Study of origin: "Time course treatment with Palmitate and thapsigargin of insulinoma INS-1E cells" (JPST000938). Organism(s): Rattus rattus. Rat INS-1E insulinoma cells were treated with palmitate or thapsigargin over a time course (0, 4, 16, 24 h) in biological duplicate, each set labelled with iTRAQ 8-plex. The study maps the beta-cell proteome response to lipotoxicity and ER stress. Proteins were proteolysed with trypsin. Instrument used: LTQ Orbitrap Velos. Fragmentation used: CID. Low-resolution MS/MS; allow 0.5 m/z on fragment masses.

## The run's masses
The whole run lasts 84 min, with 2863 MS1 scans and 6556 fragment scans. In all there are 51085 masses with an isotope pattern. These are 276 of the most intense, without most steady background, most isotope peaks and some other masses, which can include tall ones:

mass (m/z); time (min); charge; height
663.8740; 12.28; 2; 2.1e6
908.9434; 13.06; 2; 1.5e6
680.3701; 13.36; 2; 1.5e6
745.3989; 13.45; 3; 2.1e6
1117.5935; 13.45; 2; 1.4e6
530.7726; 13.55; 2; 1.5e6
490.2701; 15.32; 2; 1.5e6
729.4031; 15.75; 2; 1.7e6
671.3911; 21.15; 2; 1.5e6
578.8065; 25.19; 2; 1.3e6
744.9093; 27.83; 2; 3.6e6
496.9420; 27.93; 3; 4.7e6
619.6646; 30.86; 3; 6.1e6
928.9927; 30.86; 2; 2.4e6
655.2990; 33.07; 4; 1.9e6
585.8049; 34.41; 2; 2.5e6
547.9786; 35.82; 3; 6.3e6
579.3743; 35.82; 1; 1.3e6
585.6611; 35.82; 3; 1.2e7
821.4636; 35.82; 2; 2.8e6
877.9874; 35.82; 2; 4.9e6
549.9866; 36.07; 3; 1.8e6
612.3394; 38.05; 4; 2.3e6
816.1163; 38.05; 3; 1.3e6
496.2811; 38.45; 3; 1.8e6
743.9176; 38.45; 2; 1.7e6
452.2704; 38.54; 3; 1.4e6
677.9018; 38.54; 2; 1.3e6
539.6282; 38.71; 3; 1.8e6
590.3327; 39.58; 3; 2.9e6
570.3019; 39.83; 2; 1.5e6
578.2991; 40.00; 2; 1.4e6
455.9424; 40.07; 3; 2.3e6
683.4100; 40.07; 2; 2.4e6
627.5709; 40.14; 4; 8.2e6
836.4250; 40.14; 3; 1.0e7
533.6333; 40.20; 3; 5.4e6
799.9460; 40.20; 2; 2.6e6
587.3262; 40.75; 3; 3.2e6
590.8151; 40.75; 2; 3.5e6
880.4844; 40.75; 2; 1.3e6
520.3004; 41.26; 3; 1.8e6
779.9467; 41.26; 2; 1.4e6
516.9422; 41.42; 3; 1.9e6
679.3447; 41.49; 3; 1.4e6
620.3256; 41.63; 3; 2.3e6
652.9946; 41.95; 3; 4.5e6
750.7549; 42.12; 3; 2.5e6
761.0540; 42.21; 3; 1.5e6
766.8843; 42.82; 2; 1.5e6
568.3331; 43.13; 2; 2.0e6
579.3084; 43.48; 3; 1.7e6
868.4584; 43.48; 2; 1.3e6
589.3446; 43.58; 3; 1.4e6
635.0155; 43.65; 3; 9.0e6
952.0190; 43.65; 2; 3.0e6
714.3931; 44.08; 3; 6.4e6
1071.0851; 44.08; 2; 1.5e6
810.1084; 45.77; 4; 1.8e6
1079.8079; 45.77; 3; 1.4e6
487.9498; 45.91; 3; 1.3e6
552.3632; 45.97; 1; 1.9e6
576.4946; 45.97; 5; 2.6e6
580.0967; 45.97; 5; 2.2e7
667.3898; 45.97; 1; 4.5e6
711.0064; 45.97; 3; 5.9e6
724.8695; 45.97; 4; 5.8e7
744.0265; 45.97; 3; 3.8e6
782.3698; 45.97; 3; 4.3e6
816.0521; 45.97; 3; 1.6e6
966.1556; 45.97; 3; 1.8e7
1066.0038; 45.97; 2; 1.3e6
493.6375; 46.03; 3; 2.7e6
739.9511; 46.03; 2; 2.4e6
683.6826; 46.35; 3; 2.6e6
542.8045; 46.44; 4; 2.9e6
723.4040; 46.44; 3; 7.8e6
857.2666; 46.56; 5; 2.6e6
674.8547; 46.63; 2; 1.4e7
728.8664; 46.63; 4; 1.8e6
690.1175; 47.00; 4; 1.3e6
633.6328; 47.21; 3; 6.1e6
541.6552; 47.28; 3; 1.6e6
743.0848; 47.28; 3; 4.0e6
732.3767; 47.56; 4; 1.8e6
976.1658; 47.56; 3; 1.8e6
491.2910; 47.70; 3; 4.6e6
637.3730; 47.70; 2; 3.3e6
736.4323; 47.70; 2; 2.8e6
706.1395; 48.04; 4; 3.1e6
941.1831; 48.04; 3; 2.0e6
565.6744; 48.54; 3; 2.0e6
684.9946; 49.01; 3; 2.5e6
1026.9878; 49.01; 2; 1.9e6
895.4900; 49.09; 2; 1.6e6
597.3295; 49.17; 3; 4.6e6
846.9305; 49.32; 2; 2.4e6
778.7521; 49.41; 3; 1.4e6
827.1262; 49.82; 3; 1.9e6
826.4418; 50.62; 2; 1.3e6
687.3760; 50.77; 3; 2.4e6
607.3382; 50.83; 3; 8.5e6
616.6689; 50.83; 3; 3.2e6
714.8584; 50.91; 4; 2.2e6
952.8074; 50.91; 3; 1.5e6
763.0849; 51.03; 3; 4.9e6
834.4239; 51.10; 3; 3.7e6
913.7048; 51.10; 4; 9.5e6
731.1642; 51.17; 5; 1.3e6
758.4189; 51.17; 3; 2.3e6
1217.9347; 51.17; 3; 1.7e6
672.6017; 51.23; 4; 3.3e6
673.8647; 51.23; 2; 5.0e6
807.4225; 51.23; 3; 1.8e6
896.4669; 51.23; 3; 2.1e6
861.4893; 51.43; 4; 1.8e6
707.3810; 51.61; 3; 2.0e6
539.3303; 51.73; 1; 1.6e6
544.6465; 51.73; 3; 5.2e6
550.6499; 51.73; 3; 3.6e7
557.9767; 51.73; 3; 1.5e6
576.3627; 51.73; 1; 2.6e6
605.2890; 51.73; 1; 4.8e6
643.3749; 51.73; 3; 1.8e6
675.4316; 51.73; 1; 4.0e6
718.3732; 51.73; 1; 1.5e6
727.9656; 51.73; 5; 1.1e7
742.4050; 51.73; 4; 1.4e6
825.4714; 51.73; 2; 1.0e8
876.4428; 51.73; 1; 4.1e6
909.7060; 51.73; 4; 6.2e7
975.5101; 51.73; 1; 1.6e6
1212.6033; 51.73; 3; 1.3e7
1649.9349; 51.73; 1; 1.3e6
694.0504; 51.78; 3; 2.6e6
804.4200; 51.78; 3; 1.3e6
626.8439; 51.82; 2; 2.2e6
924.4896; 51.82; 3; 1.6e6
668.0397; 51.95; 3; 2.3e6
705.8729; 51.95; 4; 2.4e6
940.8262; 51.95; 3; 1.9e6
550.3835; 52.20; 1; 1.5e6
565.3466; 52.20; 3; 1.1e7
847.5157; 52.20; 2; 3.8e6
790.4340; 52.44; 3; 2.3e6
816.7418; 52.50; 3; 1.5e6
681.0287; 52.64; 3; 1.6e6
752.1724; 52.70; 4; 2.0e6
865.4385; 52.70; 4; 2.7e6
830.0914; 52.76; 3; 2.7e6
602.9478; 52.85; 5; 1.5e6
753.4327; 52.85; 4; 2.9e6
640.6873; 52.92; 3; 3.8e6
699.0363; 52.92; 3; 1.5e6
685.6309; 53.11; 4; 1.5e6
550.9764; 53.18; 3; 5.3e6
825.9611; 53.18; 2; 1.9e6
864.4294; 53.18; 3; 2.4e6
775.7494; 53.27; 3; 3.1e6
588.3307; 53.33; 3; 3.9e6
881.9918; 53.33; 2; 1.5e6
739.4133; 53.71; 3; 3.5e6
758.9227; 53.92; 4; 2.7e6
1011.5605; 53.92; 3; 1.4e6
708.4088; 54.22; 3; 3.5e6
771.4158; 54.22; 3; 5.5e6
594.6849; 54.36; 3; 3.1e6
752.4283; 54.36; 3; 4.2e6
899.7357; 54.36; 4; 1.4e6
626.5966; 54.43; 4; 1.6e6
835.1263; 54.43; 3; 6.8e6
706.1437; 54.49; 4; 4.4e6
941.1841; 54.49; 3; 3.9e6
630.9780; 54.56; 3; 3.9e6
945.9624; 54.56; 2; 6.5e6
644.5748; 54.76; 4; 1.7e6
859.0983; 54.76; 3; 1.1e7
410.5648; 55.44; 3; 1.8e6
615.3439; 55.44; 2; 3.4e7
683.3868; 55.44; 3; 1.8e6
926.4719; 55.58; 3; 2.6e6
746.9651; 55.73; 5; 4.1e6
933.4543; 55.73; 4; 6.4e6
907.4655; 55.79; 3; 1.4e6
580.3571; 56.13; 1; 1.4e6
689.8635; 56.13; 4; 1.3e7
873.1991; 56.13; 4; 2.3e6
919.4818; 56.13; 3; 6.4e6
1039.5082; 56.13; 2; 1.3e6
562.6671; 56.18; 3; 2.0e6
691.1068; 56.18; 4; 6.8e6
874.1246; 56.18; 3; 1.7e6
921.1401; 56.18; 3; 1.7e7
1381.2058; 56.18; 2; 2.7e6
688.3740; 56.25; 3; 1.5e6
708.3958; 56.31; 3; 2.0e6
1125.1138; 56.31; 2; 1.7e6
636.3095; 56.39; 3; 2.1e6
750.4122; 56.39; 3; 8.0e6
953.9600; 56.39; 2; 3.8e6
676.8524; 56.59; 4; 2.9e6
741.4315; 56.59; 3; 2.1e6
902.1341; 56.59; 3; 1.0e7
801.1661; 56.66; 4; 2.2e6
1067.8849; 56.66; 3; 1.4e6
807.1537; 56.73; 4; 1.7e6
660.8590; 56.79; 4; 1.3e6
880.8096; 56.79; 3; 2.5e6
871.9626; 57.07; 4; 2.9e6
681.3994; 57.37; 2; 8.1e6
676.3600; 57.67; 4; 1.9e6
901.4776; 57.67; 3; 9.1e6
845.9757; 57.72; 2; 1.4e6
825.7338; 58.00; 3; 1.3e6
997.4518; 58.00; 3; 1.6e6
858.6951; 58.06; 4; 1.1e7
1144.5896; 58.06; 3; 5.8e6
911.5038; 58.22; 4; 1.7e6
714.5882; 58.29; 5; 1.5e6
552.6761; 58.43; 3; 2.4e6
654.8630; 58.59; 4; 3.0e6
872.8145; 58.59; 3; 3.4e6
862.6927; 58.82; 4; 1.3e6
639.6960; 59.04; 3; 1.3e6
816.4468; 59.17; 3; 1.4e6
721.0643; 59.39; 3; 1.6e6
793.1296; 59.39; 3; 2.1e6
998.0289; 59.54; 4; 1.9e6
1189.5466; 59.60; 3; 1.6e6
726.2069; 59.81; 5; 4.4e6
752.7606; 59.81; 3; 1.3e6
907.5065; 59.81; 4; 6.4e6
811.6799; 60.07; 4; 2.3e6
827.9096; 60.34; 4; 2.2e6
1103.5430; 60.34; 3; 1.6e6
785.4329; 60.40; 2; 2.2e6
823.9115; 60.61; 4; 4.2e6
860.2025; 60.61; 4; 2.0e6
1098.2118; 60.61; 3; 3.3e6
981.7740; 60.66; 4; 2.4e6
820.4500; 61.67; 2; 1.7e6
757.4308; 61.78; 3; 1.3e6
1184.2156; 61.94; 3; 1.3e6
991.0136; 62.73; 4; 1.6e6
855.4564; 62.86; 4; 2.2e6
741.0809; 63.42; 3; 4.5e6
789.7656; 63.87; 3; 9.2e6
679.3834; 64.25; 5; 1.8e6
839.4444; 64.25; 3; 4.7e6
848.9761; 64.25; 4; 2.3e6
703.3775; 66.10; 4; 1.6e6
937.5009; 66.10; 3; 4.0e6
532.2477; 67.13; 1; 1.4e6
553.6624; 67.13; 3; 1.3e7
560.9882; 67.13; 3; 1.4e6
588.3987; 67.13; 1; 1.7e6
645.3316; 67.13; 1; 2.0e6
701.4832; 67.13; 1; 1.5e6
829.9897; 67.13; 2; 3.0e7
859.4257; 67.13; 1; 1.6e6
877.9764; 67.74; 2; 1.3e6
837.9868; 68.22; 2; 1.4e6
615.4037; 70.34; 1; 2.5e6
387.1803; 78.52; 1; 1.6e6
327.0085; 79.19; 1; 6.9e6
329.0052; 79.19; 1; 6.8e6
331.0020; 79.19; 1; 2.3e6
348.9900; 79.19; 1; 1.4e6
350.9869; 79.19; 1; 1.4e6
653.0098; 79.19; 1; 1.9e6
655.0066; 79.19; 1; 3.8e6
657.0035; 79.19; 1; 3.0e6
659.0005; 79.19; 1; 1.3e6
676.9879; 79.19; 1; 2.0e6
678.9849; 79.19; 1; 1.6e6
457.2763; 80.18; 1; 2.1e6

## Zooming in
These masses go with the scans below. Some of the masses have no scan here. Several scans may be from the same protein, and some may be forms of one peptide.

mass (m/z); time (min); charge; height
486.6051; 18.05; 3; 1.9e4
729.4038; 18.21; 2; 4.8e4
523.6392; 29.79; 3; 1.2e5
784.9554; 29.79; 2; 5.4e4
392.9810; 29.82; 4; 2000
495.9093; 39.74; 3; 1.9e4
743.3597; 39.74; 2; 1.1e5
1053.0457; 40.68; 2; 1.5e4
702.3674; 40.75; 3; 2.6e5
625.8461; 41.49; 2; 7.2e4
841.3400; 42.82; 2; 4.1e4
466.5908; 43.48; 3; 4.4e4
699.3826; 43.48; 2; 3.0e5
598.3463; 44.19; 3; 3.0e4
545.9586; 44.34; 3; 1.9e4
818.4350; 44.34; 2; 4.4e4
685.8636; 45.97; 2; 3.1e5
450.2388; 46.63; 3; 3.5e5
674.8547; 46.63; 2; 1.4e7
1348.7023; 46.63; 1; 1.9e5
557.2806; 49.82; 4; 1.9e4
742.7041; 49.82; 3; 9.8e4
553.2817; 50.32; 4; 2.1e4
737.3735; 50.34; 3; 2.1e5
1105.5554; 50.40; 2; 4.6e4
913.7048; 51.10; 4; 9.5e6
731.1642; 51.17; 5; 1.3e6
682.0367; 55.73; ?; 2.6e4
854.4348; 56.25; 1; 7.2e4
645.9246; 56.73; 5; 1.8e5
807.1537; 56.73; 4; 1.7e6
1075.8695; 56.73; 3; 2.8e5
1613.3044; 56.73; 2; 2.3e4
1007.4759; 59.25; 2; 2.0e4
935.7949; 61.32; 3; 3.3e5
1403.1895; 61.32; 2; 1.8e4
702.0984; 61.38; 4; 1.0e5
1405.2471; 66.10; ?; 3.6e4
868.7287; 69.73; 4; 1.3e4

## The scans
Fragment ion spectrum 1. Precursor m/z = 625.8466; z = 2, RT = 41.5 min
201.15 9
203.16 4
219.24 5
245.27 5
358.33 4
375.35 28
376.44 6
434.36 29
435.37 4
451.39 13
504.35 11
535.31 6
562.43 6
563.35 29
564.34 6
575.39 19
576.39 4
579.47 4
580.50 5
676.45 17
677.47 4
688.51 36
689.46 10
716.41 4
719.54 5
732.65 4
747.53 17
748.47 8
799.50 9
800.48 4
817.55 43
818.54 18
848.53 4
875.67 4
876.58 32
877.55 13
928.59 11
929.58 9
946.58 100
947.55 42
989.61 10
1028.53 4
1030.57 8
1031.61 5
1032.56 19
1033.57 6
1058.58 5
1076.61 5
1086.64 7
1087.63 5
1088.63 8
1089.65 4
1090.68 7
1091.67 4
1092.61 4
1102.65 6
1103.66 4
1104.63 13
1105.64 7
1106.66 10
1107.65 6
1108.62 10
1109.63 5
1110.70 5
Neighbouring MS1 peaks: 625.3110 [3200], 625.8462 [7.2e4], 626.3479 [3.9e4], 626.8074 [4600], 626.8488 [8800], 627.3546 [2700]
Best match: (itraq8)-EELAELSR
Estimated probability: 99%
Labelled peaks:
245.27 y2-NH3
358.33 y3-NH3
375.35 y3
376.44 y3 13C
434.36 b1
435.37 b1 13C
504.35 y4
535.31 a2
563.35 b2
564.34 b2 13C
575.39 y5
576.39 y5 13C
676.45 b3
677.47 b3 13C
688.51 y6
689.46 y6 13C
719.54 a4
747.53 b4
748.47 b4 13C
799.50 y7-H2O
817.55 y7
818.54 y7 13C
848.53 a5
876.58 b5
877.55 b5 13C
989.61 b6
1058.58 b7-H2O
1076.61 b7

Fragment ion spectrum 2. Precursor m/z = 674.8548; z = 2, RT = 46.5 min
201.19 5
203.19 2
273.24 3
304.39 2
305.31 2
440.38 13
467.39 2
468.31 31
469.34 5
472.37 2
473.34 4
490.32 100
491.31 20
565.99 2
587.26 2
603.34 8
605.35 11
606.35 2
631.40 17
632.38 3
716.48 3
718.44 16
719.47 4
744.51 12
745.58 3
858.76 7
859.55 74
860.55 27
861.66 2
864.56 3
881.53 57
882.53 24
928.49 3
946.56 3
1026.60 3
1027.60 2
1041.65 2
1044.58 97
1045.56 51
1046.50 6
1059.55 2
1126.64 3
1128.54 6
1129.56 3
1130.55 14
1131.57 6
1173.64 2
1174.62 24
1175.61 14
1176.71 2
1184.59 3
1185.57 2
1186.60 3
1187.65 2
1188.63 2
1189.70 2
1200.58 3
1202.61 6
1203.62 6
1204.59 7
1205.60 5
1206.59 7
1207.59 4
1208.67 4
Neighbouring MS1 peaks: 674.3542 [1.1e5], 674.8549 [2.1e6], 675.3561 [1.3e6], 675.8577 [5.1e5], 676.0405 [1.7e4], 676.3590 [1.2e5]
Best match: (itraq8)-YYLDSLDR
Estimated probability: 99%
Labelled peaks:
273.24 y2-NH3
440.38 a1
468.31 b1
469.34 b1 13C
472.37 y4-H2O
473.34 y4-NH3
490.32 y4
491.31 y4 13C
587.26 y5-H2O
603.34 a2
605.35 y5
606.35 y5 13C
631.40 b2
632.38 b2 13C
716.48 a3
718.44 y6
719.47 y6 13C
744.51 b3
745.58 b3 13C
859.55 b4
860.55 b4 13C
864.56 y7-NH3
881.53 y7
882.53 y7 13C
928.49 b5-H2O
946.56 b5
1041.65 b6-H2O
1059.55 b6
1174.62 b7
1175.61 b7 13C

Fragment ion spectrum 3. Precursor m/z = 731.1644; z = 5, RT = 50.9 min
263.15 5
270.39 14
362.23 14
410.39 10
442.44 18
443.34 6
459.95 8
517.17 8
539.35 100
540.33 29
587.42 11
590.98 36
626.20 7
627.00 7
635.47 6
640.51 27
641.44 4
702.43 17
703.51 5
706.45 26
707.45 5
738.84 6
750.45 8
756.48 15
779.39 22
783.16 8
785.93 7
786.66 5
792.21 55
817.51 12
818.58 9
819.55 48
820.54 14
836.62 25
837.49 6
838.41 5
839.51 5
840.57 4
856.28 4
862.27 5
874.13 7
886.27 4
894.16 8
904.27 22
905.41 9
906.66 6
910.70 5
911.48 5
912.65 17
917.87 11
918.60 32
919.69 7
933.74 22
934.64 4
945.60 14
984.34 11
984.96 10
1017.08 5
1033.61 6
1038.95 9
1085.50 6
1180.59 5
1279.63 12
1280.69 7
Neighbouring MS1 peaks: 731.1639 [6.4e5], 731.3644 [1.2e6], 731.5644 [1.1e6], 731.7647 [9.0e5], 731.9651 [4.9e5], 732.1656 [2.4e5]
Best match: (itraq8)-SGDAAIVDM(ox)VPGK(itraq8)PM(diox)C(cam)VESFSDYPPLGR
Estimated probability: 35%
Could also be: none of these (65%)
Labelled peaks:
270.39 y5 2+
410.39 b6 2+
442.44 y4
443.34 y4 13C
539.35 y5
540.33 y5 13C
590.98 b9 2+
635.47 b4
640.51 b10 2+
702.43 y6
703.51 y6 13C
706.45 b5
707.45 b5 13C
792.21 y18 3+
817.51 y7
819.55 b6
820.54 b6 13C
836.62 y14-H2O 2+
894.16 y15 2+
918.60 b7
919.69 b7 13C
933.74 b13 2+
1180.59 b9
1279.63 b10
1280.69 b10 13C

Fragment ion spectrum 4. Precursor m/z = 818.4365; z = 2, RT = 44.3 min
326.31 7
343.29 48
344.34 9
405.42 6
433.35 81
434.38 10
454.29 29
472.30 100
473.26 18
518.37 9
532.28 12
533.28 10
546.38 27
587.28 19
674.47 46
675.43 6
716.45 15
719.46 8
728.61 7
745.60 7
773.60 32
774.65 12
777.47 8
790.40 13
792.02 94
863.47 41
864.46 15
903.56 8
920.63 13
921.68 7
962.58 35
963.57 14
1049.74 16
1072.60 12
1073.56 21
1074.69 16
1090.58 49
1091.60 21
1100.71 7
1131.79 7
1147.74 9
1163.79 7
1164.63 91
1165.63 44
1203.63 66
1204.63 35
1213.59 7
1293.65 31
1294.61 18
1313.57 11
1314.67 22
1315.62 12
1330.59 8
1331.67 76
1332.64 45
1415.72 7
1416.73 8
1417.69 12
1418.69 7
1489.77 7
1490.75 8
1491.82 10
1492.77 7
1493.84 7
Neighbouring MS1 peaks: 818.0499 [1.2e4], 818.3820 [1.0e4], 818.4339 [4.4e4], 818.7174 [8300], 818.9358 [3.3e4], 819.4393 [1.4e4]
Best match: (itraq8)-QIQVFEDEPAR
Estimated probability: 99%
Labelled peaks:
326.31 y3-NH3
343.29 y3
405.42 a1
433.35 b1
434.38 b1 13C
454.29 y4-H2O
472.30 y4
473.26 y4 13C
518.37 a2
546.38 b2
587.28 y5
674.47 b3
675.43 b3 13C
716.45 y6
745.60 a4
773.60 b4
774.65 b4 13C
863.47 y7
864.46 y7 13C
903.56 b5-NH3
920.63 b5
921.68 b5 13C
962.58 y8
963.57 y8 13C
1049.74 b6
1072.60 y9-H2O
1073.56 y9-NH3
1074.69 y9-NH3 13C
1090.58 y9
1091.60 y9 13C
1147.74 b7-NH3
1164.63 b7
1165.63 b7 13C
1203.63 y10
1204.63 y10 13C
1293.65 b8
1294.61 b8 13C

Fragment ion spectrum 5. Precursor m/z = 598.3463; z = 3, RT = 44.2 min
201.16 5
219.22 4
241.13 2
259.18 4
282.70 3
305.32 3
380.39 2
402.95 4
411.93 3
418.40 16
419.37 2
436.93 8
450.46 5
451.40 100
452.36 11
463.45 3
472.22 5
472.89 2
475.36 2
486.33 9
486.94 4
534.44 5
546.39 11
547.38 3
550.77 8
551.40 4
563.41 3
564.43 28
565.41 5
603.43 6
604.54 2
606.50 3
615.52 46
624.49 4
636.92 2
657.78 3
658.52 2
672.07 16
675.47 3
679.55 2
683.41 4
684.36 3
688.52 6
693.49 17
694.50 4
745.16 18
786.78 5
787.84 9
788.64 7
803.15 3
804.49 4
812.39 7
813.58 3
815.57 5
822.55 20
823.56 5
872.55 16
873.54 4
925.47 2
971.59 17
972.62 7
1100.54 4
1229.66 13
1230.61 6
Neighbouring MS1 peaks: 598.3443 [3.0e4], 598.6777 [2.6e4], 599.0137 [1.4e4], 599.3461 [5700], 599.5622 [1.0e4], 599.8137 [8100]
Best match: (itraq8)-LGAGPDGVEEIK(itraq8)
Estimated probability: 99%
Labelled peaks:
411.93 y4 2+
418.40 b1
419.37 b1 13C
436.93 b7 2+
451.40 y1
452.36 y1 13C
475.36 b2
486.33 b8 2+
546.39 b3
550.77 b9 2+
564.43 y2
565.41 y2 13C
603.43 b4
604.54 b4 13C
615.52 b10 2+
624.49 y9 2+
672.07 b11 2+
675.47 y3-H2O
688.52 y11 2+
693.49 y3
694.50 y3 13C
804.49 y4-H2O
815.57 b6
822.55 y4
823.56 y4 13C
872.55 b7
873.54 b7 13C
971.59 b8
972.62 b8 13C
1100.54 b9
1229.66 b10
1230.61 b10 13C

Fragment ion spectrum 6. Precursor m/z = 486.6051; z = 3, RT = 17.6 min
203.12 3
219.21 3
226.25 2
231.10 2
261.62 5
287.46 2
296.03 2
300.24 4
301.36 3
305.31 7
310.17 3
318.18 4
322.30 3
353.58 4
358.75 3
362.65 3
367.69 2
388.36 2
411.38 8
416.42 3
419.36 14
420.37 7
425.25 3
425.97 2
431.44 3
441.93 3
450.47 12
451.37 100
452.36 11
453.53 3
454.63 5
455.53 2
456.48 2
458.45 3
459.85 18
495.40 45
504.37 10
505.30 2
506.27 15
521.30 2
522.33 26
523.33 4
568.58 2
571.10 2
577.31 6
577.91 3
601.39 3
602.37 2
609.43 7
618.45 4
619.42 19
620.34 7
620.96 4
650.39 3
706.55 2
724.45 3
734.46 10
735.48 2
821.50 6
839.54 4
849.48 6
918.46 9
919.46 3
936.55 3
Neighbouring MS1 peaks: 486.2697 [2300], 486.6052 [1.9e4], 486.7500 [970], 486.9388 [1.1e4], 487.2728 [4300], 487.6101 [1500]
Best match: (itraq8)-NSLDDSAK(itraq8)
Estimated probability: 99%
Labelled peaks:
411.38 y5-H2O 2+
419.36 b1
425.25 b5 2+
451.37 y1
452.36 y1 13C
459.85 b6-H2O 2+
495.40 b7-H2O 2+
504.37 b7 2+ or y2-H2O
506.27 b2
522.33 y2
523.33 y2 13C
601.39 b3-H2O
609.43 y3
619.42 b3
620.34 b3 13C
724.45 y4
734.46 b4
735.48 b4 13C
839.54 y5
849.48 b5
918.46 b6-H2O
936.55 b6

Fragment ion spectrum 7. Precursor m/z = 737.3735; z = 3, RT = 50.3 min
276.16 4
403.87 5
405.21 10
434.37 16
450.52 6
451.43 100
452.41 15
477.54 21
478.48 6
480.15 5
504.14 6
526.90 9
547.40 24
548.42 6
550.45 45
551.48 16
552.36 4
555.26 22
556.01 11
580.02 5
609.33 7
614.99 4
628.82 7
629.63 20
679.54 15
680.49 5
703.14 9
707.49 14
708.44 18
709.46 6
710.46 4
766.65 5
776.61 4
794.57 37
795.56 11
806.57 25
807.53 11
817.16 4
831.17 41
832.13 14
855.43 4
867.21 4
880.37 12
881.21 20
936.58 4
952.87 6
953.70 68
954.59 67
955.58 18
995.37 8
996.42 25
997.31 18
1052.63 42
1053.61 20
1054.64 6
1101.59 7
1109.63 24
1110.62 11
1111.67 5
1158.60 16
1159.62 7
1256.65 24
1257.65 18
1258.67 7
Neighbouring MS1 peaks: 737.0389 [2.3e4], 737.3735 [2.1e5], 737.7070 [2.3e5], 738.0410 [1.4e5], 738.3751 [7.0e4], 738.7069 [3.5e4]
Best match: (itraq8)-EIC(cam)VM(ox)VGFC(cam)DEVK(itraq8)
Estimated probability: 99%
Labelled peaks:
434.37 b1
451.43 y1
452.41 y1 13C
526.90 b6 2+
547.40 b2
548.42 b2 13C
550.45 y2
555.26 b7 2+
580.02 y7 2+
629.63 y8 2+
679.54 y3
680.49 y3 13C
703.14 y9 2+
707.49 b3
766.65 b10 2+
776.61 y4-H2O
794.57 y4
795.56 y4 13C
806.57 b4
807.53 b4 13C
831.17 b11 2+
953.70 b5
954.59 y5
955.58 y5 13C
1052.63 b6
1053.61 b6 13C
1101.59 y6
1109.63 b7
1110.62 b7 13C
1158.60 y7
1159.62 y7 13C
1256.65 b8

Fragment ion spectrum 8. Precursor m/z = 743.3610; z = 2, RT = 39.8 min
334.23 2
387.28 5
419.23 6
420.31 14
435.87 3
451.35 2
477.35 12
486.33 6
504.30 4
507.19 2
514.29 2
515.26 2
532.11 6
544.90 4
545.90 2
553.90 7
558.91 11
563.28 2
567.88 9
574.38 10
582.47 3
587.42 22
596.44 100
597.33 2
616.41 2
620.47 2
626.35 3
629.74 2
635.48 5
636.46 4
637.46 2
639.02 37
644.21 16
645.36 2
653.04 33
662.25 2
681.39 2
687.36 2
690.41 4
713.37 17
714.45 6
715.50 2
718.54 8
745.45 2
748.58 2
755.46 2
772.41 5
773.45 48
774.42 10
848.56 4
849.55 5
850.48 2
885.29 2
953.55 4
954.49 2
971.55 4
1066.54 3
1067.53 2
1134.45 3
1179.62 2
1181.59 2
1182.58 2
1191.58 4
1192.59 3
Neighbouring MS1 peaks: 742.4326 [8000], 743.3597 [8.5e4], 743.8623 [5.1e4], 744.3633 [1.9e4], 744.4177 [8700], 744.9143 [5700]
Best match: (itraq8)-DSHEPTYGIY
Estimated probability: 99%
Labelled peaks:
334.23 y3-H2O
420.31 b1
477.35 b6-H2O 2+
507.19 b2
558.91 b7-H2O 2+
567.88 b7 2+
587.42 b8-H2O 2+
596.44 b8 2+
626.35 b3-H2O
644.21 b3
645.36 b3 13C
653.04 b9 2+
713.37 y6
714.45 y6 13C
745.45 a4
755.46 b4-H2O
773.45 b4
774.42 b4 13C
953.55 b6-H2O
954.49 b6-H2O 13C
971.55 b6
1066.54 y9
1067.53 y9 13C
1134.45 b7
1191.58 b8
1192.59 b8 13C

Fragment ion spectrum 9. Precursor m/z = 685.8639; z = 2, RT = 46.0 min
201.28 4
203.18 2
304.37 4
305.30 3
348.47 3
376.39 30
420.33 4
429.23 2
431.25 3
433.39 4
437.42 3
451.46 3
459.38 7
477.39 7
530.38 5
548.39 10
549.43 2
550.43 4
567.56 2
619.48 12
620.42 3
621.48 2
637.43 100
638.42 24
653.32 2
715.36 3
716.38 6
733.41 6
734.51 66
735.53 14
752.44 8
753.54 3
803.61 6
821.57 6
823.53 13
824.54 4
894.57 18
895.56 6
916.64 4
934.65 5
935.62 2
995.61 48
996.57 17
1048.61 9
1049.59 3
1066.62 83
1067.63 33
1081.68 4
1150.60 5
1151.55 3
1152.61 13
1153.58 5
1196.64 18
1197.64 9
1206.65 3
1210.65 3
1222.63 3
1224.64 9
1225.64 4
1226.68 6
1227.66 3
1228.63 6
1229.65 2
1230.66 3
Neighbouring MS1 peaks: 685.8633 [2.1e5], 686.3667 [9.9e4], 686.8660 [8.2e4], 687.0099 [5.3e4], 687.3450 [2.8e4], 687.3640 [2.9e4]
Best match: (itraq8)-ATAADSLFDR
Estimated probability: 99%
Labelled peaks:
348.47 a1
376.39 b1
420.33 y3-NH3
437.42 y3
459.38 b2-H2O
477.39 b2
530.38 b3-H2O
548.39 b3
549.43 b3 13C
550.43 y4
619.48 b4
637.43 y5
638.42 y5 13C
734.51 b5
735.53 b5 13C
752.44 y6
753.54 y6 13C
803.61 b6-H2O
821.57 b6
823.53 y7
824.54 y7 13C
894.57 y8
895.56 y8 13C
916.64 b7-H2O
934.65 b7
935.62 b7 13C
995.61 y9
996.57 y9 13C
1081.68 b8
1196.64 b9
1197.64 b9 13C

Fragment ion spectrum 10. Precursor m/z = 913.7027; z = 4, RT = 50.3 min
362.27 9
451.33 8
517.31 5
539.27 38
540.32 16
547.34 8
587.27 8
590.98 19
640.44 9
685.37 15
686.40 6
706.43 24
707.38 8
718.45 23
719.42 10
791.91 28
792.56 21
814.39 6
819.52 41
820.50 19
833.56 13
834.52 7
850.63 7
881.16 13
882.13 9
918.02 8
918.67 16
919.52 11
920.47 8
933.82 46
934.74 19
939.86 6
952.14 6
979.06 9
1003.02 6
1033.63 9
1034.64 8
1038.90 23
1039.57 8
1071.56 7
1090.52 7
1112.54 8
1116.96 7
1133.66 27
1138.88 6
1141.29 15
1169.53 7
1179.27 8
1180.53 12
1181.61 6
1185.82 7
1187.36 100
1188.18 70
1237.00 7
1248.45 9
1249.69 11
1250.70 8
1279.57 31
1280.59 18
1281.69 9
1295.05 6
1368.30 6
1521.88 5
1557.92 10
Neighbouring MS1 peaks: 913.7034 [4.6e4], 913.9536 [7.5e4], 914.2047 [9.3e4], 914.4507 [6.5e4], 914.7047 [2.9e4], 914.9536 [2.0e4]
Best match: (itraq8)-SGDAAIVDM(ox)VPGK(itraq8)PM(diox)C(cam)VESFSDYPPLGR
Estimated probability: 35%
Could also be: none of these (65%)
Labelled peaks:
539.27 y5
540.32 y5 13C
590.98 b9 2+
640.44 b10 2+
685.37 y6-NH3
686.40 y6-NH3 13C
706.43 b5
707.38 b5 13C
791.91 y18 3+
819.52 b6
820.50 b6 13C
918.67 b7
919.52 b7 13C
933.82 b13 2+
1033.63 b8
1034.64 b8 13C
1138.88 y17 2+
1180.53 b9
1181.61 b9 13C
1187.36 y18 2+
1237.00 y19 2+
1279.57 b10
1280.59 b10 13C

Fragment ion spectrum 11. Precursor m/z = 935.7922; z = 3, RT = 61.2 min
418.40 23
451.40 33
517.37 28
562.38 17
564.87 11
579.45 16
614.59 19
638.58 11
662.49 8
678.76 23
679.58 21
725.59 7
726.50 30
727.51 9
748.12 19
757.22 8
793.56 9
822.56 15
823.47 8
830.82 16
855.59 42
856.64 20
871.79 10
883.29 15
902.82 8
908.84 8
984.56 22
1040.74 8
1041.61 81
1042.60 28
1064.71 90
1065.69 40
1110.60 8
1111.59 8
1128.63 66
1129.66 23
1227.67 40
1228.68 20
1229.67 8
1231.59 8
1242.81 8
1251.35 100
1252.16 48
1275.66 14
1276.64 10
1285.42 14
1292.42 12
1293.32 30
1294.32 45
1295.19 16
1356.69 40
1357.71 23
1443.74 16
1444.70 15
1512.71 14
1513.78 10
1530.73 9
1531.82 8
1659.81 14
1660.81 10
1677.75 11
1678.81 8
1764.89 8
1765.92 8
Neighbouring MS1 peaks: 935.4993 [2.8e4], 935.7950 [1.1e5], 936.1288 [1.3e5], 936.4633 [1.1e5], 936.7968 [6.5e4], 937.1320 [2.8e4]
Best match: (itraq8)-IVSW(diox)LEYESSFSGEEM(ox)QK(itraq8)
Estimated probability: 85%
Could also be: none of these (15%)
Labelled peaks:
418.40 b1
451.40 y1
517.37 b2
562.38 y2-NH3
564.87 y7 2+
579.45 y2
614.59 b7 2+
638.58 y8 2+
725.59 y10 2+
726.50 y3
727.51 y3 13C
757.22 b10-H2O 2+
822.56 b4
823.47 b4 13C
855.59 y4
856.64 y4 13C
871.79 y12 2+
883.29 b12 2+
984.56 y5
1040.74 b15 2+
1041.61 y6
1042.60 y6 13C
1064.71 b6
1065.69 b6 13C
1110.60 y7-H2O
1111.59 y7-NH3
1128.63 y7
1129.66 y7 13C
1227.67 b7
1228.68 b7 13C
1275.66 y8
1276.64 y8 13C
1356.69 b8
1357.71 b8 13C
1443.74 b9
1444.70 b9 13C
1530.73 b10
1531.82 b10 13C
1764.89 b12
1765.92 b12 13C

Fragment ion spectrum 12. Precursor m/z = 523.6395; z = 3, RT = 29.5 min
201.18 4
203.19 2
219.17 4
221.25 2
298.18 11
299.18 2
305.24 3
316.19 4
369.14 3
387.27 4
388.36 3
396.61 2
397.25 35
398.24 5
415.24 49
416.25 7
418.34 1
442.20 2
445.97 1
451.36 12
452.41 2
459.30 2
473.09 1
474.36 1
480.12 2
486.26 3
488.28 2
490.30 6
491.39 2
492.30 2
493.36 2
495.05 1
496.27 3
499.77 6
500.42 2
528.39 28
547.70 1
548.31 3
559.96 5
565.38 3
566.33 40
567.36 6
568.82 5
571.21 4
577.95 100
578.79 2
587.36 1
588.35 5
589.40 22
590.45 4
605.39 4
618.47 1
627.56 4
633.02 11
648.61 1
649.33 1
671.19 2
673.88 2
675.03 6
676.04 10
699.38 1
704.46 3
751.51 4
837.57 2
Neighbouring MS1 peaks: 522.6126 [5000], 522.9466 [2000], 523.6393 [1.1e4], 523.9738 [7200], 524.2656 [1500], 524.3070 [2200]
Best match: (ac)-ADSVVGK(itraq8)DK(itraq8)
Estimated probability: 99%
Labelled peaks:
201.18 a2
298.18 b3-H2O
316.19 b3
397.25 b4-H2O
398.24 b4-H2O 13C
415.24 b4
416.25 b4 13C
451.36 y1
452.41 y1 13C
496.27 b5-H2O
528.39 y4 2+
559.96 b8 2+
566.33 y2
567.36 y2 13C
571.21 b6
577.95 y5 2+
627.56 y6 2+

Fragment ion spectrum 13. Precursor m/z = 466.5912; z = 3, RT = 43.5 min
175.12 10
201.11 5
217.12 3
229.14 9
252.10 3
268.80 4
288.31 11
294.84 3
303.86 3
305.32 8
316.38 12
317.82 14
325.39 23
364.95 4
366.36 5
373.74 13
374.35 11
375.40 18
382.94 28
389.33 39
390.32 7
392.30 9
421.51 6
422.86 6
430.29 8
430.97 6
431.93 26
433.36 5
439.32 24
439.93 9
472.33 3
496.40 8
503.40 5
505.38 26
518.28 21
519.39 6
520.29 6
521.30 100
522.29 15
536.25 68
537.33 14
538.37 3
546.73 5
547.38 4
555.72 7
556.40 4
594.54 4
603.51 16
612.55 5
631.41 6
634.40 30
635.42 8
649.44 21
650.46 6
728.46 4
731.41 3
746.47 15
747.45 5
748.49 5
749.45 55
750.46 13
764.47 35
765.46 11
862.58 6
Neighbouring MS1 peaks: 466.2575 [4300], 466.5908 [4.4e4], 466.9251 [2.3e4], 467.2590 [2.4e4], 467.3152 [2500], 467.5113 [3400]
Best match: (itraq8)-SEIDLM(ox)TIR
Estimated probability: 99%
Labelled peaks:
175.12 y1
268.80 y4 2+
288.31 y2
316.38 y5-H2O 2+
325.39 y5 2+
373.74 y6-H2O 2+
375.40 b4 2+
382.94 y6 2+
389.33 y3
390.32 y3 13C
392.30 b1
430.29 y7-H2O 2+
431.93 b5 2+
439.32 y7 2+
496.40 b6-H2O 2+
503.40 b2-H2O
505.38 b6 2+
521.30 b2
522.29 b2 13C
536.25 y4
537.33 y4 13C
603.51 b8-H2O 2+
612.55 b8 2+
631.41 y5-H2O
634.40 b3
635.42 b3 13C
649.44 y5
650.46 y5 13C
731.41 b4-H2O
746.47 y6-H2O
749.45 b4
750.46 b4 13C
764.47 y6
765.46 y6 13C
862.58 b5

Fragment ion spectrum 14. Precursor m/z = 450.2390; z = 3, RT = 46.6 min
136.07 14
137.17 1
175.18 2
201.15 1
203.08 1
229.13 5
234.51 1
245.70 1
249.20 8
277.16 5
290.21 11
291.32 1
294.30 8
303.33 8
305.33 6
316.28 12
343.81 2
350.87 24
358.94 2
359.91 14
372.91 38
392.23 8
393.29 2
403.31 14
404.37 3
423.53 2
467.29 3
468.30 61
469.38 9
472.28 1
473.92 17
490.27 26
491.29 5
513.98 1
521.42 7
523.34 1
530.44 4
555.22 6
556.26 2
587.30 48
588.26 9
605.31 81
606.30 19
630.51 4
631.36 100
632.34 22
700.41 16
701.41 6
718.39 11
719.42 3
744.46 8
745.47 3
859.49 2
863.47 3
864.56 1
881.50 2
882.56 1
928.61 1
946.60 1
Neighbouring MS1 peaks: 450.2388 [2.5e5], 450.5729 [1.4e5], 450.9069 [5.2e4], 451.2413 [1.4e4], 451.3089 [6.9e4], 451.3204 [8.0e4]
The same neutral mass as scan 2, in a different charge state and at about the same time. Shared peaks include scan 2's b1, b2, b3, b4, y4, y5, y6 and y7.
Best match: (itraq8)-YYLDSLDR
Estimated probability: 99%
Labelled peaks:
136.07 imm(Y)
175.18 y1
290.21 y2
294.30 y5-H2O 2+
303.33 y5 2+
316.28 b2 2+
350.87 y6-H2O 2+
359.91 y6 2+
372.91 b3 2+
403.31 y3
404.37 y3 13C
468.30 b1
469.38 b1 13C
473.92 b5 2+
490.27 y4
491.29 y4 13C
521.42 b6-H2O 2+
530.44 b6 2+
605.31 y5
606.30 y5 13C
631.36 b2
632.34 b2 13C
700.41 y6-H2O
718.39 y6
719.42 y6 13C
744.46 b3
745.47 b3 13C
859.49 b4
863.47 y7-H2O
864.56 y7-H2O 13C
881.50 y7
882.56 y7 13C

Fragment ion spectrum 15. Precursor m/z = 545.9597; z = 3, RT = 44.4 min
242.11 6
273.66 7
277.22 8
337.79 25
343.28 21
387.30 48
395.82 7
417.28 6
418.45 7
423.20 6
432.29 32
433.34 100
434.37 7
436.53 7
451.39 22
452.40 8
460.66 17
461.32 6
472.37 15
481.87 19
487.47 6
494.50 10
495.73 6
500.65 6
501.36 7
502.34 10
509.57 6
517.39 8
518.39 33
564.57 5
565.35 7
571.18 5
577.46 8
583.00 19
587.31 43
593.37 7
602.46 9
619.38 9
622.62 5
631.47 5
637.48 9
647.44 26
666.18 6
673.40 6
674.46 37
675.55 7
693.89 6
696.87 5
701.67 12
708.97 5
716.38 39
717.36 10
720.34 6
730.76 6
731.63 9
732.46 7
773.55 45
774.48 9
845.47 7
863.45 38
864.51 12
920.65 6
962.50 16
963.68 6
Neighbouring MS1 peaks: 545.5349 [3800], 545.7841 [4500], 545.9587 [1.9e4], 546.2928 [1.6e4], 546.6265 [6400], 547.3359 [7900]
Same neutral mass as scan 4, in a different charge state and at about the same time. Recurring here: scan 4's b4, b5, y3, y4, y5, y6, y7 and y8.
Best match: (itraq8)-QIQVFEDEPAR
Estimated probability: 99%
Labelled peaks:
337.79 b3 2+
343.28 y3
387.30 b4 2+
432.29 y7 2+
433.34 b1
434.37 b1 13C
460.66 b5 2+
472.37 y4
481.87 y8 2+
518.39 a2
583.00 b7 2+
587.31 y5
602.46 y10 2+
647.44 b8 2+
674.46 b3
675.55 b3 13C
716.38 y6
717.36 y6 13C
731.63 b10 2+
773.55 b4
774.48 b4 13C
845.47 y7-H2O
863.45 y7
864.51 y7 13C
920.65 b5
962.50 y8
963.68 y8 13C

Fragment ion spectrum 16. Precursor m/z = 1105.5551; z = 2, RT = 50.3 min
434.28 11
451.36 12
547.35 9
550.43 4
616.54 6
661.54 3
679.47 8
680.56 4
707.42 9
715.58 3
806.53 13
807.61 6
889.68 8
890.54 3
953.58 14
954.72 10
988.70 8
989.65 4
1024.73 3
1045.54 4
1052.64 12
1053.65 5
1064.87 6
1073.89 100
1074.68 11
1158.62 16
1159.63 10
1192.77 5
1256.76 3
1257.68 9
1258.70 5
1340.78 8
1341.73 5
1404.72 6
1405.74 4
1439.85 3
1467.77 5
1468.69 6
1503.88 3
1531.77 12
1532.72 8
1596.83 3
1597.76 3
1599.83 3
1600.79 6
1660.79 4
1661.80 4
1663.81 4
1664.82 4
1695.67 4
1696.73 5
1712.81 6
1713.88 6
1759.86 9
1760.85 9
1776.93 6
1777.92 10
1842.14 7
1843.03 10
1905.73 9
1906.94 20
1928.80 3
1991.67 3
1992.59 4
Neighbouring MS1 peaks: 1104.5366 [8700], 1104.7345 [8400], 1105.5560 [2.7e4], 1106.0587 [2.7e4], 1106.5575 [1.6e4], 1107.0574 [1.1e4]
Same neutral mass as scan 7, in a different charge state and at about the same time. Shared peaks include scan 7's b3, b4, b5, b6, b8, y1, y2 and y7.
Best match: (itraq8)-EIC(cam)VM(ox)VGFC(cam)DEVK(itraq8)
Estimated probability: 99%
Labelled peaks:
434.28 b1
451.36 y1
547.35 b2
550.43 y2
661.54 y3-H2O
679.47 y3 or a3
707.42 b3
806.53 b4
807.61 b4 13C
953.58 b5
954.72 b5 13C
1052.64 b6
1053.65 b6 13C
1158.62 y7
1159.63 y7 13C
1256.76 b8
1257.68 y8
1258.70 y8 13C
1404.72 y9
1405.74 y9 13C
1503.88 y10
1531.77 b10
1532.72 b10 13C
1660.79 b11
1661.80 b11 13C
1663.81 y11
1664.82 y11 13C
1759.86 b12
1760.85 b12 13C
1776.93 y12

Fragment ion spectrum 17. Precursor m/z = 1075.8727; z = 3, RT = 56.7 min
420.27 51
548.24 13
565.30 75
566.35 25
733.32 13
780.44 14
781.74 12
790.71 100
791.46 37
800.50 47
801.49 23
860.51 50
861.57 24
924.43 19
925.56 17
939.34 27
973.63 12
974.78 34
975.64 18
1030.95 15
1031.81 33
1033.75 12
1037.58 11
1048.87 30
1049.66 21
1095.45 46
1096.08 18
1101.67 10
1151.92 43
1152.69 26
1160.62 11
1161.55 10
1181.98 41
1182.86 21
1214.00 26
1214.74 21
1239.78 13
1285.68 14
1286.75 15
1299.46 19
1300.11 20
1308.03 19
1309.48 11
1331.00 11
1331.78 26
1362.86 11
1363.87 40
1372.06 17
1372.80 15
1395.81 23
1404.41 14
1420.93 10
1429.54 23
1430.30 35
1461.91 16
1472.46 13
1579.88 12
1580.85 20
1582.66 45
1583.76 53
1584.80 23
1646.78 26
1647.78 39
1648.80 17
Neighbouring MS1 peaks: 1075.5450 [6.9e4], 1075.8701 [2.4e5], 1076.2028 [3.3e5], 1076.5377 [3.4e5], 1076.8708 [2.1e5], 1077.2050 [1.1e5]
Best match: (itraq8)-DQHDTFFLRDPAEALQLPM(ox)DYVQR
Estimated probability: 99%
Labelled peaks:
420.27 b1
548.24 b2
565.30 y4
566.35 y4 13C
790.71 b10 2+
800.50 b4
801.49 b4 13C
924.43 y7
939.34 b13 2+
974.78 b14 2+
1030.95 b15 2+
1037.58 y8
1095.45 b16 2+
1151.92 b17 2+
1214.00 y20 2+
1579.88 b10
1646.78 y14

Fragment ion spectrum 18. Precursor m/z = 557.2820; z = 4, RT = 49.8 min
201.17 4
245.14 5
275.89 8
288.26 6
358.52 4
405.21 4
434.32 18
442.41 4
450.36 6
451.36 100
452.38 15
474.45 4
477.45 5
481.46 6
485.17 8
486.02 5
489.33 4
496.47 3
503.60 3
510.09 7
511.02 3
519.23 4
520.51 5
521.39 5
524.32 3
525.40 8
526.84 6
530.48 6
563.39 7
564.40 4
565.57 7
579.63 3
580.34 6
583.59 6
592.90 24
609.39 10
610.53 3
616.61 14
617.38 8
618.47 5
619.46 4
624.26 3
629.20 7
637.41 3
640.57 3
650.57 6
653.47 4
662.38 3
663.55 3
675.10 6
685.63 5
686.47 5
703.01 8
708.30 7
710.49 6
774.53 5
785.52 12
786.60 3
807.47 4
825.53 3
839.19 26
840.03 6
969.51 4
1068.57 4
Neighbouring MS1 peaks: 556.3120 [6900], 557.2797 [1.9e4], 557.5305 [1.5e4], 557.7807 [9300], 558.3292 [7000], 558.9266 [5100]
Against scan 7, this peptide measures about 16.00 Da heavier. Recurring here: scan 7's y1. Moved by the same mass, divided by the ion's charge: scan 7's b5 to 969.51, b6 to 1068.57, b11 2+ to 839.19.
Best match: (itraq8)-EIC(cam)VM(diox)VGFC(cam)DEVK(itraq8)
Estimated probability: 85%
Could also be: none of these (15%)
Labelled peaks:
434.32 b1 or y1-NH3
451.36 y1
452.38 y1 13C
485.17 b5 2+
839.19 b11 2+
969.51 b5
1068.57 b6

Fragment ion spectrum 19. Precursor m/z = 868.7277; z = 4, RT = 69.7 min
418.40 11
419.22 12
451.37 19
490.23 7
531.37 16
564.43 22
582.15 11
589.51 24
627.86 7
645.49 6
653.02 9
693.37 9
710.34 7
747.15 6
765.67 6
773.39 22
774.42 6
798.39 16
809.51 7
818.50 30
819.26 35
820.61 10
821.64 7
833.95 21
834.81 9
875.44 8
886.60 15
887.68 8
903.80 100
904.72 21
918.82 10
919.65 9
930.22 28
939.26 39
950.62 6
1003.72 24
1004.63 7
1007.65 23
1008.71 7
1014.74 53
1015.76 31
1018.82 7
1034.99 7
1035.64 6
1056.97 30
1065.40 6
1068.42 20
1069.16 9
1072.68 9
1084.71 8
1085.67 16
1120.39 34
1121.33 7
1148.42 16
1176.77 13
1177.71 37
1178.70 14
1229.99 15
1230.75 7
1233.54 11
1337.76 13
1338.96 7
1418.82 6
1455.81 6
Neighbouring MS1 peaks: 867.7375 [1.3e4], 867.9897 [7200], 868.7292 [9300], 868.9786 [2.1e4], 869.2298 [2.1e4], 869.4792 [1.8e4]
Best match: none found

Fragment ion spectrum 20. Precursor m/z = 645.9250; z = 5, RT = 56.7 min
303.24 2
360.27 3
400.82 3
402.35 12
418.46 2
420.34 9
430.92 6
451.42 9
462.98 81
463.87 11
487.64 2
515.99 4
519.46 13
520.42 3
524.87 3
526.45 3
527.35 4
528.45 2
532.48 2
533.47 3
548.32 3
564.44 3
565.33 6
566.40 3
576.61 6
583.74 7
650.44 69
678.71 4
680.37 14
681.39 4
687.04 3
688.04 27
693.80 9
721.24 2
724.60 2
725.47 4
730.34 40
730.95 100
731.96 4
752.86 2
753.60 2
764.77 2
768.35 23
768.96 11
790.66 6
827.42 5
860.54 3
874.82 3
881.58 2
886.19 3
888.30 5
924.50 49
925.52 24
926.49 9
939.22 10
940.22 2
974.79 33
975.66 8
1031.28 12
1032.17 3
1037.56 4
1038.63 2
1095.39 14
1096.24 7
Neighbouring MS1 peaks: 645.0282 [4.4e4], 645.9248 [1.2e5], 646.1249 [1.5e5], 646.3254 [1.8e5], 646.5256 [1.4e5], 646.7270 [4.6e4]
Same neutral mass as scan 17, at another charge and at about the same time. Recurring here: scan 17's b1, b13 2+, b14 2+, b15 2+, b16 2+, y4, y7 and y8.
Best match: (itraq8)-DQHDTFFLRDPAEALQLPM(ox)DYVQR
Estimated probability: 99%
Labelled peaks:
303.24 y2
402.35 y3
420.34 b1
451.42 b5 2+
462.98 y7 2+
519.46 y8 2+
565.33 y4
566.40 y4 13C
650.44 b14 3+
680.37 y5
681.39 y5 13C
688.04 b15 3+
768.35 b17 3+
827.42 y6
881.58 y15 2+
924.50 y7
925.52 y7 13C
939.22 b13 2+
974.79 b14 2+
1031.28 b15 2+
1037.56 y8
1038.63 y8 13C
1095.39 b16 2+

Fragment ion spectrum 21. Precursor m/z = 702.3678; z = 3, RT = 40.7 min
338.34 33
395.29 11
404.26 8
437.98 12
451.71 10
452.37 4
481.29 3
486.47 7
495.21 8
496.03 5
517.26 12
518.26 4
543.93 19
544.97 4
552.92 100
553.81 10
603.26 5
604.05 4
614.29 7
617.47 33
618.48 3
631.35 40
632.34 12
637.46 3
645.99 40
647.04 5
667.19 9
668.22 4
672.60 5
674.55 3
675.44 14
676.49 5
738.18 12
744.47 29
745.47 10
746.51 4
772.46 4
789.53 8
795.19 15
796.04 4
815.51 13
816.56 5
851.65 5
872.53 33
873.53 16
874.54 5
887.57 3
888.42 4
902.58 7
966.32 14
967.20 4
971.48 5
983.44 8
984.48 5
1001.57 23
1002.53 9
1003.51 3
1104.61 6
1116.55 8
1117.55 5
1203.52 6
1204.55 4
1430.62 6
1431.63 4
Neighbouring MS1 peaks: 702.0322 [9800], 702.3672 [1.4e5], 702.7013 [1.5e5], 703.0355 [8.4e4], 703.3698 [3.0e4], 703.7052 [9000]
Best match: (itraq8)-RVDNLSDEGALNINDR
Estimated probability: 99%
Labelled peaks:
338.34 b3 2+
395.29 b4 2+
404.26 y3
451.71 b5 2+
517.26 y4
518.26 y4 13C
543.93 b7-H2O 2+
552.92 b7 2+
617.47 b8 2+
631.35 y5
632.34 y5 13C
645.99 b9 2+
675.44 b3
676.49 b3 13C
738.18 b11 2+
744.47 y6
745.47 y6 13C
772.46 b4-NH3
789.53 b4
795.19 b12 2+
815.51 y7
816.56 y7 13C
851.65 b13 2+
872.53 y8
873.53 y8 13C
902.58 b5
966.32 b15 2+
1001.57 y9
1002.53 y9 13C
1104.61 b7
1116.55 y10
1117.55 y10 13C
1203.52 y11
1204.55 y11 13C
1430.62 y13
1431.63 y13 13C

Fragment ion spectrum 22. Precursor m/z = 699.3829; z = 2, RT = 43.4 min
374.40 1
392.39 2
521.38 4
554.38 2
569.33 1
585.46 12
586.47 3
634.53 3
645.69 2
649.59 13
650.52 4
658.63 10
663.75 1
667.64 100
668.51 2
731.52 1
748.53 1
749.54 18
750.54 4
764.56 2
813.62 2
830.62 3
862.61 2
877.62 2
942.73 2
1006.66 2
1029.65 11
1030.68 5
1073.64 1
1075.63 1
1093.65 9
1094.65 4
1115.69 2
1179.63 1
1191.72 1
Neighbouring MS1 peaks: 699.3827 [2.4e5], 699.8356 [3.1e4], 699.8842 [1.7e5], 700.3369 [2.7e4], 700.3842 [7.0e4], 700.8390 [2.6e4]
Same neutral mass as scan 13, in a different charge state and at about the same time. Shared peaks include that scan's b1, b2, b3, b4, b5 and y5.
Best match: (itraq8)-SEIDLM(ox)TIR
Estimated probability: 99%
Labelled peaks:
392.39 b1
521.38 b2
634.53 b3
649.59 y5
650.52 y5 13C
731.52 b4-H2O
749.54 b4
750.54 b4 13C
862.61 b5
877.62 y7
1006.66 y8
1093.65 b7-NH3
1094.65 b7-NH3 13C

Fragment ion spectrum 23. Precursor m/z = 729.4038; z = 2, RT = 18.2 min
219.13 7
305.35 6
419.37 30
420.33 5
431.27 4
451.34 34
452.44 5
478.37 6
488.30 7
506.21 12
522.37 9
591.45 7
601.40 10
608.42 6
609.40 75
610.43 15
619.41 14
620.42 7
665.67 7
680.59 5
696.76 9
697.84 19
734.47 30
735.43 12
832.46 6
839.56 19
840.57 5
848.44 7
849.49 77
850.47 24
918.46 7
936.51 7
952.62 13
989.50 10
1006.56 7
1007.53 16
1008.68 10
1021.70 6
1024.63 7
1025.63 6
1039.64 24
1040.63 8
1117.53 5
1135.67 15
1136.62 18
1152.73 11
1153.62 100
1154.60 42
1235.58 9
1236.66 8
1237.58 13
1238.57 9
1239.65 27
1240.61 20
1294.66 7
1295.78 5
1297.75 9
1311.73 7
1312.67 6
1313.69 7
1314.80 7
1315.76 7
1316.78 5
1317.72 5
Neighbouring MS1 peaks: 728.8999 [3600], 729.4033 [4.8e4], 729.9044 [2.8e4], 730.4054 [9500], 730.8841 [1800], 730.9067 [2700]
The same neutral mass as scan 6, at another charge. The peaks in common include scan 6's b3, b4, b5, b6, y1, y2, y3 and y5.
Best match: (itraq8)-NSLDDSAK(itraq8)
Estimated probability: 99%
Labelled peaks:
419.37 b1
451.34 y1
452.44 y1 13C
478.37 a2
488.30 b2-H2O
506.21 b2
522.37 y2
601.40 b3-H2O
609.40 y3
610.43 y3 13C
619.41 b3
620.42 b3 13C
734.47 b4
735.43 b4 13C
832.46 b5-NH3
839.56 y5
840.57 y5 13C
849.49 b5
850.47 b5 13C
918.46 b6-H2O
936.51 b6
952.62 y6
989.50 b7-H2O
1007.53 b7
1008.68 b7 13C
1021.70 y7-H2O
1039.64 y7
1040.63 y7 13C

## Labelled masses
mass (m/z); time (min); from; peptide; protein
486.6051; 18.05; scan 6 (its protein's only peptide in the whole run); (itraq8)-NSLDDSAK(itraq8); Spcs2 (rests on one peptide)
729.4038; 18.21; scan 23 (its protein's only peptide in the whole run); (itraq8)-NSLDDSAK(itraq8); Spcs2 (rests on one peptide)
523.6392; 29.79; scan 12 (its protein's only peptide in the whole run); (ac)-ADSVVGK(itraq8)DK(itraq8); Chrac1 (rests on one peptide)
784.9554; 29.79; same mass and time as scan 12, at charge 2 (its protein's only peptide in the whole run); (ac)-ADSVVGK(itraq8)DK(itraq8); Chrac1 (rests on one peptide)
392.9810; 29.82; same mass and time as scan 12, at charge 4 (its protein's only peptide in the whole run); (ac)-ADSVVGK(itraq8)DK(itraq8); Chrac1 (rests on one peptide)
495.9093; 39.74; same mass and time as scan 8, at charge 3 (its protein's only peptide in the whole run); (itraq8)-DSHEPTYGIY; Mrpl38 (rests on one peptide)
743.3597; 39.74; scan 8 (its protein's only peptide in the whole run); (itraq8)-DSHEPTYGIY; Mrpl38 (rests on one peptide)
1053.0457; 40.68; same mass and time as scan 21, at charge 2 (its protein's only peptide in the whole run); (itraq8)-RVDNLSDEGALNINDR; Sec24a (rests on one peptide)
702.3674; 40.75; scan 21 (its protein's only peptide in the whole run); (itraq8)-RVDNLSDEGALNINDR; Sec24a (rests on one peptide)
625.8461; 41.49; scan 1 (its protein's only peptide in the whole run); (itraq8)-EELAELSR; Ttc19 (rests on one peptide)
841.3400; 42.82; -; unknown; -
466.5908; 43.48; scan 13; (itraq8)-SEIDLM(ox)TIR; Anxa10
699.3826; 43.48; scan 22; (itraq8)-SEIDLM(ox)TIR; Anxa10
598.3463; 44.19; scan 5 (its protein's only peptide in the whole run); (itraq8)-LGAGPDGVEEIK(itraq8); Rps6ka3 (rests on one peptide)
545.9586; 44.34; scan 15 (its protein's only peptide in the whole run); (itraq8)-QIQVFEDEPAR; Il1rap (rests on one peptide)
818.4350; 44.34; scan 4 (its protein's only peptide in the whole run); (itraq8)-QIQVFEDEPAR; Il1rap (rests on one peptide)
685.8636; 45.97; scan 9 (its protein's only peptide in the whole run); (itraq8)-ATAADSLFDR; Dennd4c (rests on one peptide)
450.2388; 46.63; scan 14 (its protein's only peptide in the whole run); (itraq8)-YYLDSLDR; Gnao1 (rests on one peptide)
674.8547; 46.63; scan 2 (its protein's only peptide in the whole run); (itraq8)-YYLDSLDR; Gnao1 (rests on one peptide)
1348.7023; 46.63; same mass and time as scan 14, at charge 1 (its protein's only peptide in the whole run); (itraq8)-YYLDSLDR; Gnao1 (rests on one peptide)
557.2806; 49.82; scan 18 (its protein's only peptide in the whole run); (itraq8)-EIC(cam)VM(diox)VGFC(cam)DEVK(itraq8); Psap (rests on one peptide)
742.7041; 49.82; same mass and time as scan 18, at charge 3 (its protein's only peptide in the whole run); (itraq8)-EIC(cam)VM(diox)VGFC(cam)DEVK(itraq8); Psap (rests on one peptide)
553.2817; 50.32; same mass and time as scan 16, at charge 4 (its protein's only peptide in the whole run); (itraq8)-EIC(cam)VM(ox)VGFC(cam)DEVK(itraq8); Psap (rests on one peptide)
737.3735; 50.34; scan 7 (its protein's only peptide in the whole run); (itraq8)-EIC(cam)VM(ox)VGFC(cam)DEVK(itraq8); Psap (rests on one peptide)
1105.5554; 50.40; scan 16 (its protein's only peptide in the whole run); (itraq8)-EIC(cam)VM(ox)VGFC(cam)DEVK(itraq8); Psap (rests on one peptide)
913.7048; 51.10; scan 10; (itraq8)-SGDAAIVDM(ox)VPGK(itraq8)PM(diox)C(cam)VESFSDYPPLGR (only a guess); Eef1a1, if the peptide is right
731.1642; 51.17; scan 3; (itraq8)-SGDAAIVDM(ox)VPGK(itraq8)PM(diox)C(cam)VESFSDYPPLGR (only a guess); Eef1a1, if the peptide is right
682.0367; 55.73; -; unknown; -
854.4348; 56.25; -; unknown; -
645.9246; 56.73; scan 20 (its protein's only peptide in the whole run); (itraq8)-DQHDTFFLRDPAEALQLPM(ox)DYVQR; Farsa (rests on one peptide)
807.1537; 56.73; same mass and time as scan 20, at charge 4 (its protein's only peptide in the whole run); (itraq8)-DQHDTFFLRDPAEALQLPM(ox)DYVQR; Farsa (rests on one peptide)
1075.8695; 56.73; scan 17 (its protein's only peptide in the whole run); (itraq8)-DQHDTFFLRDPAEALQLPM(ox)DYVQR; Farsa (rests on one peptide)
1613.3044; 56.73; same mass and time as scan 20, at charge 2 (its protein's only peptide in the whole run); (itraq8)-DQHDTFFLRDPAEALQLPM(ox)DYVQR; Farsa (rests on one peptide)
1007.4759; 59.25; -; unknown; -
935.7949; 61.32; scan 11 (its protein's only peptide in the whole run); (itraq8)-IVSW(diox)LEYESSFSGEEM(ox)QK(itraq8); Fkbp4 (rests on one peptide)
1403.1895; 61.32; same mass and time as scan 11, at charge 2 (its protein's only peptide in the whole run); (itraq8)-IVSW(diox)LEYESSFSGEEM(ox)QK(itraq8); Fkbp4 (rests on one peptide)
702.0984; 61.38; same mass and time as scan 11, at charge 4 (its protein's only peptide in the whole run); (itraq8)-IVSW(diox)LEYESSFSGEEM(ox)QK(itraq8); Fkbp4 (rests on one peptide)
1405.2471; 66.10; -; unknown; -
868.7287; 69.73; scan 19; unknown; -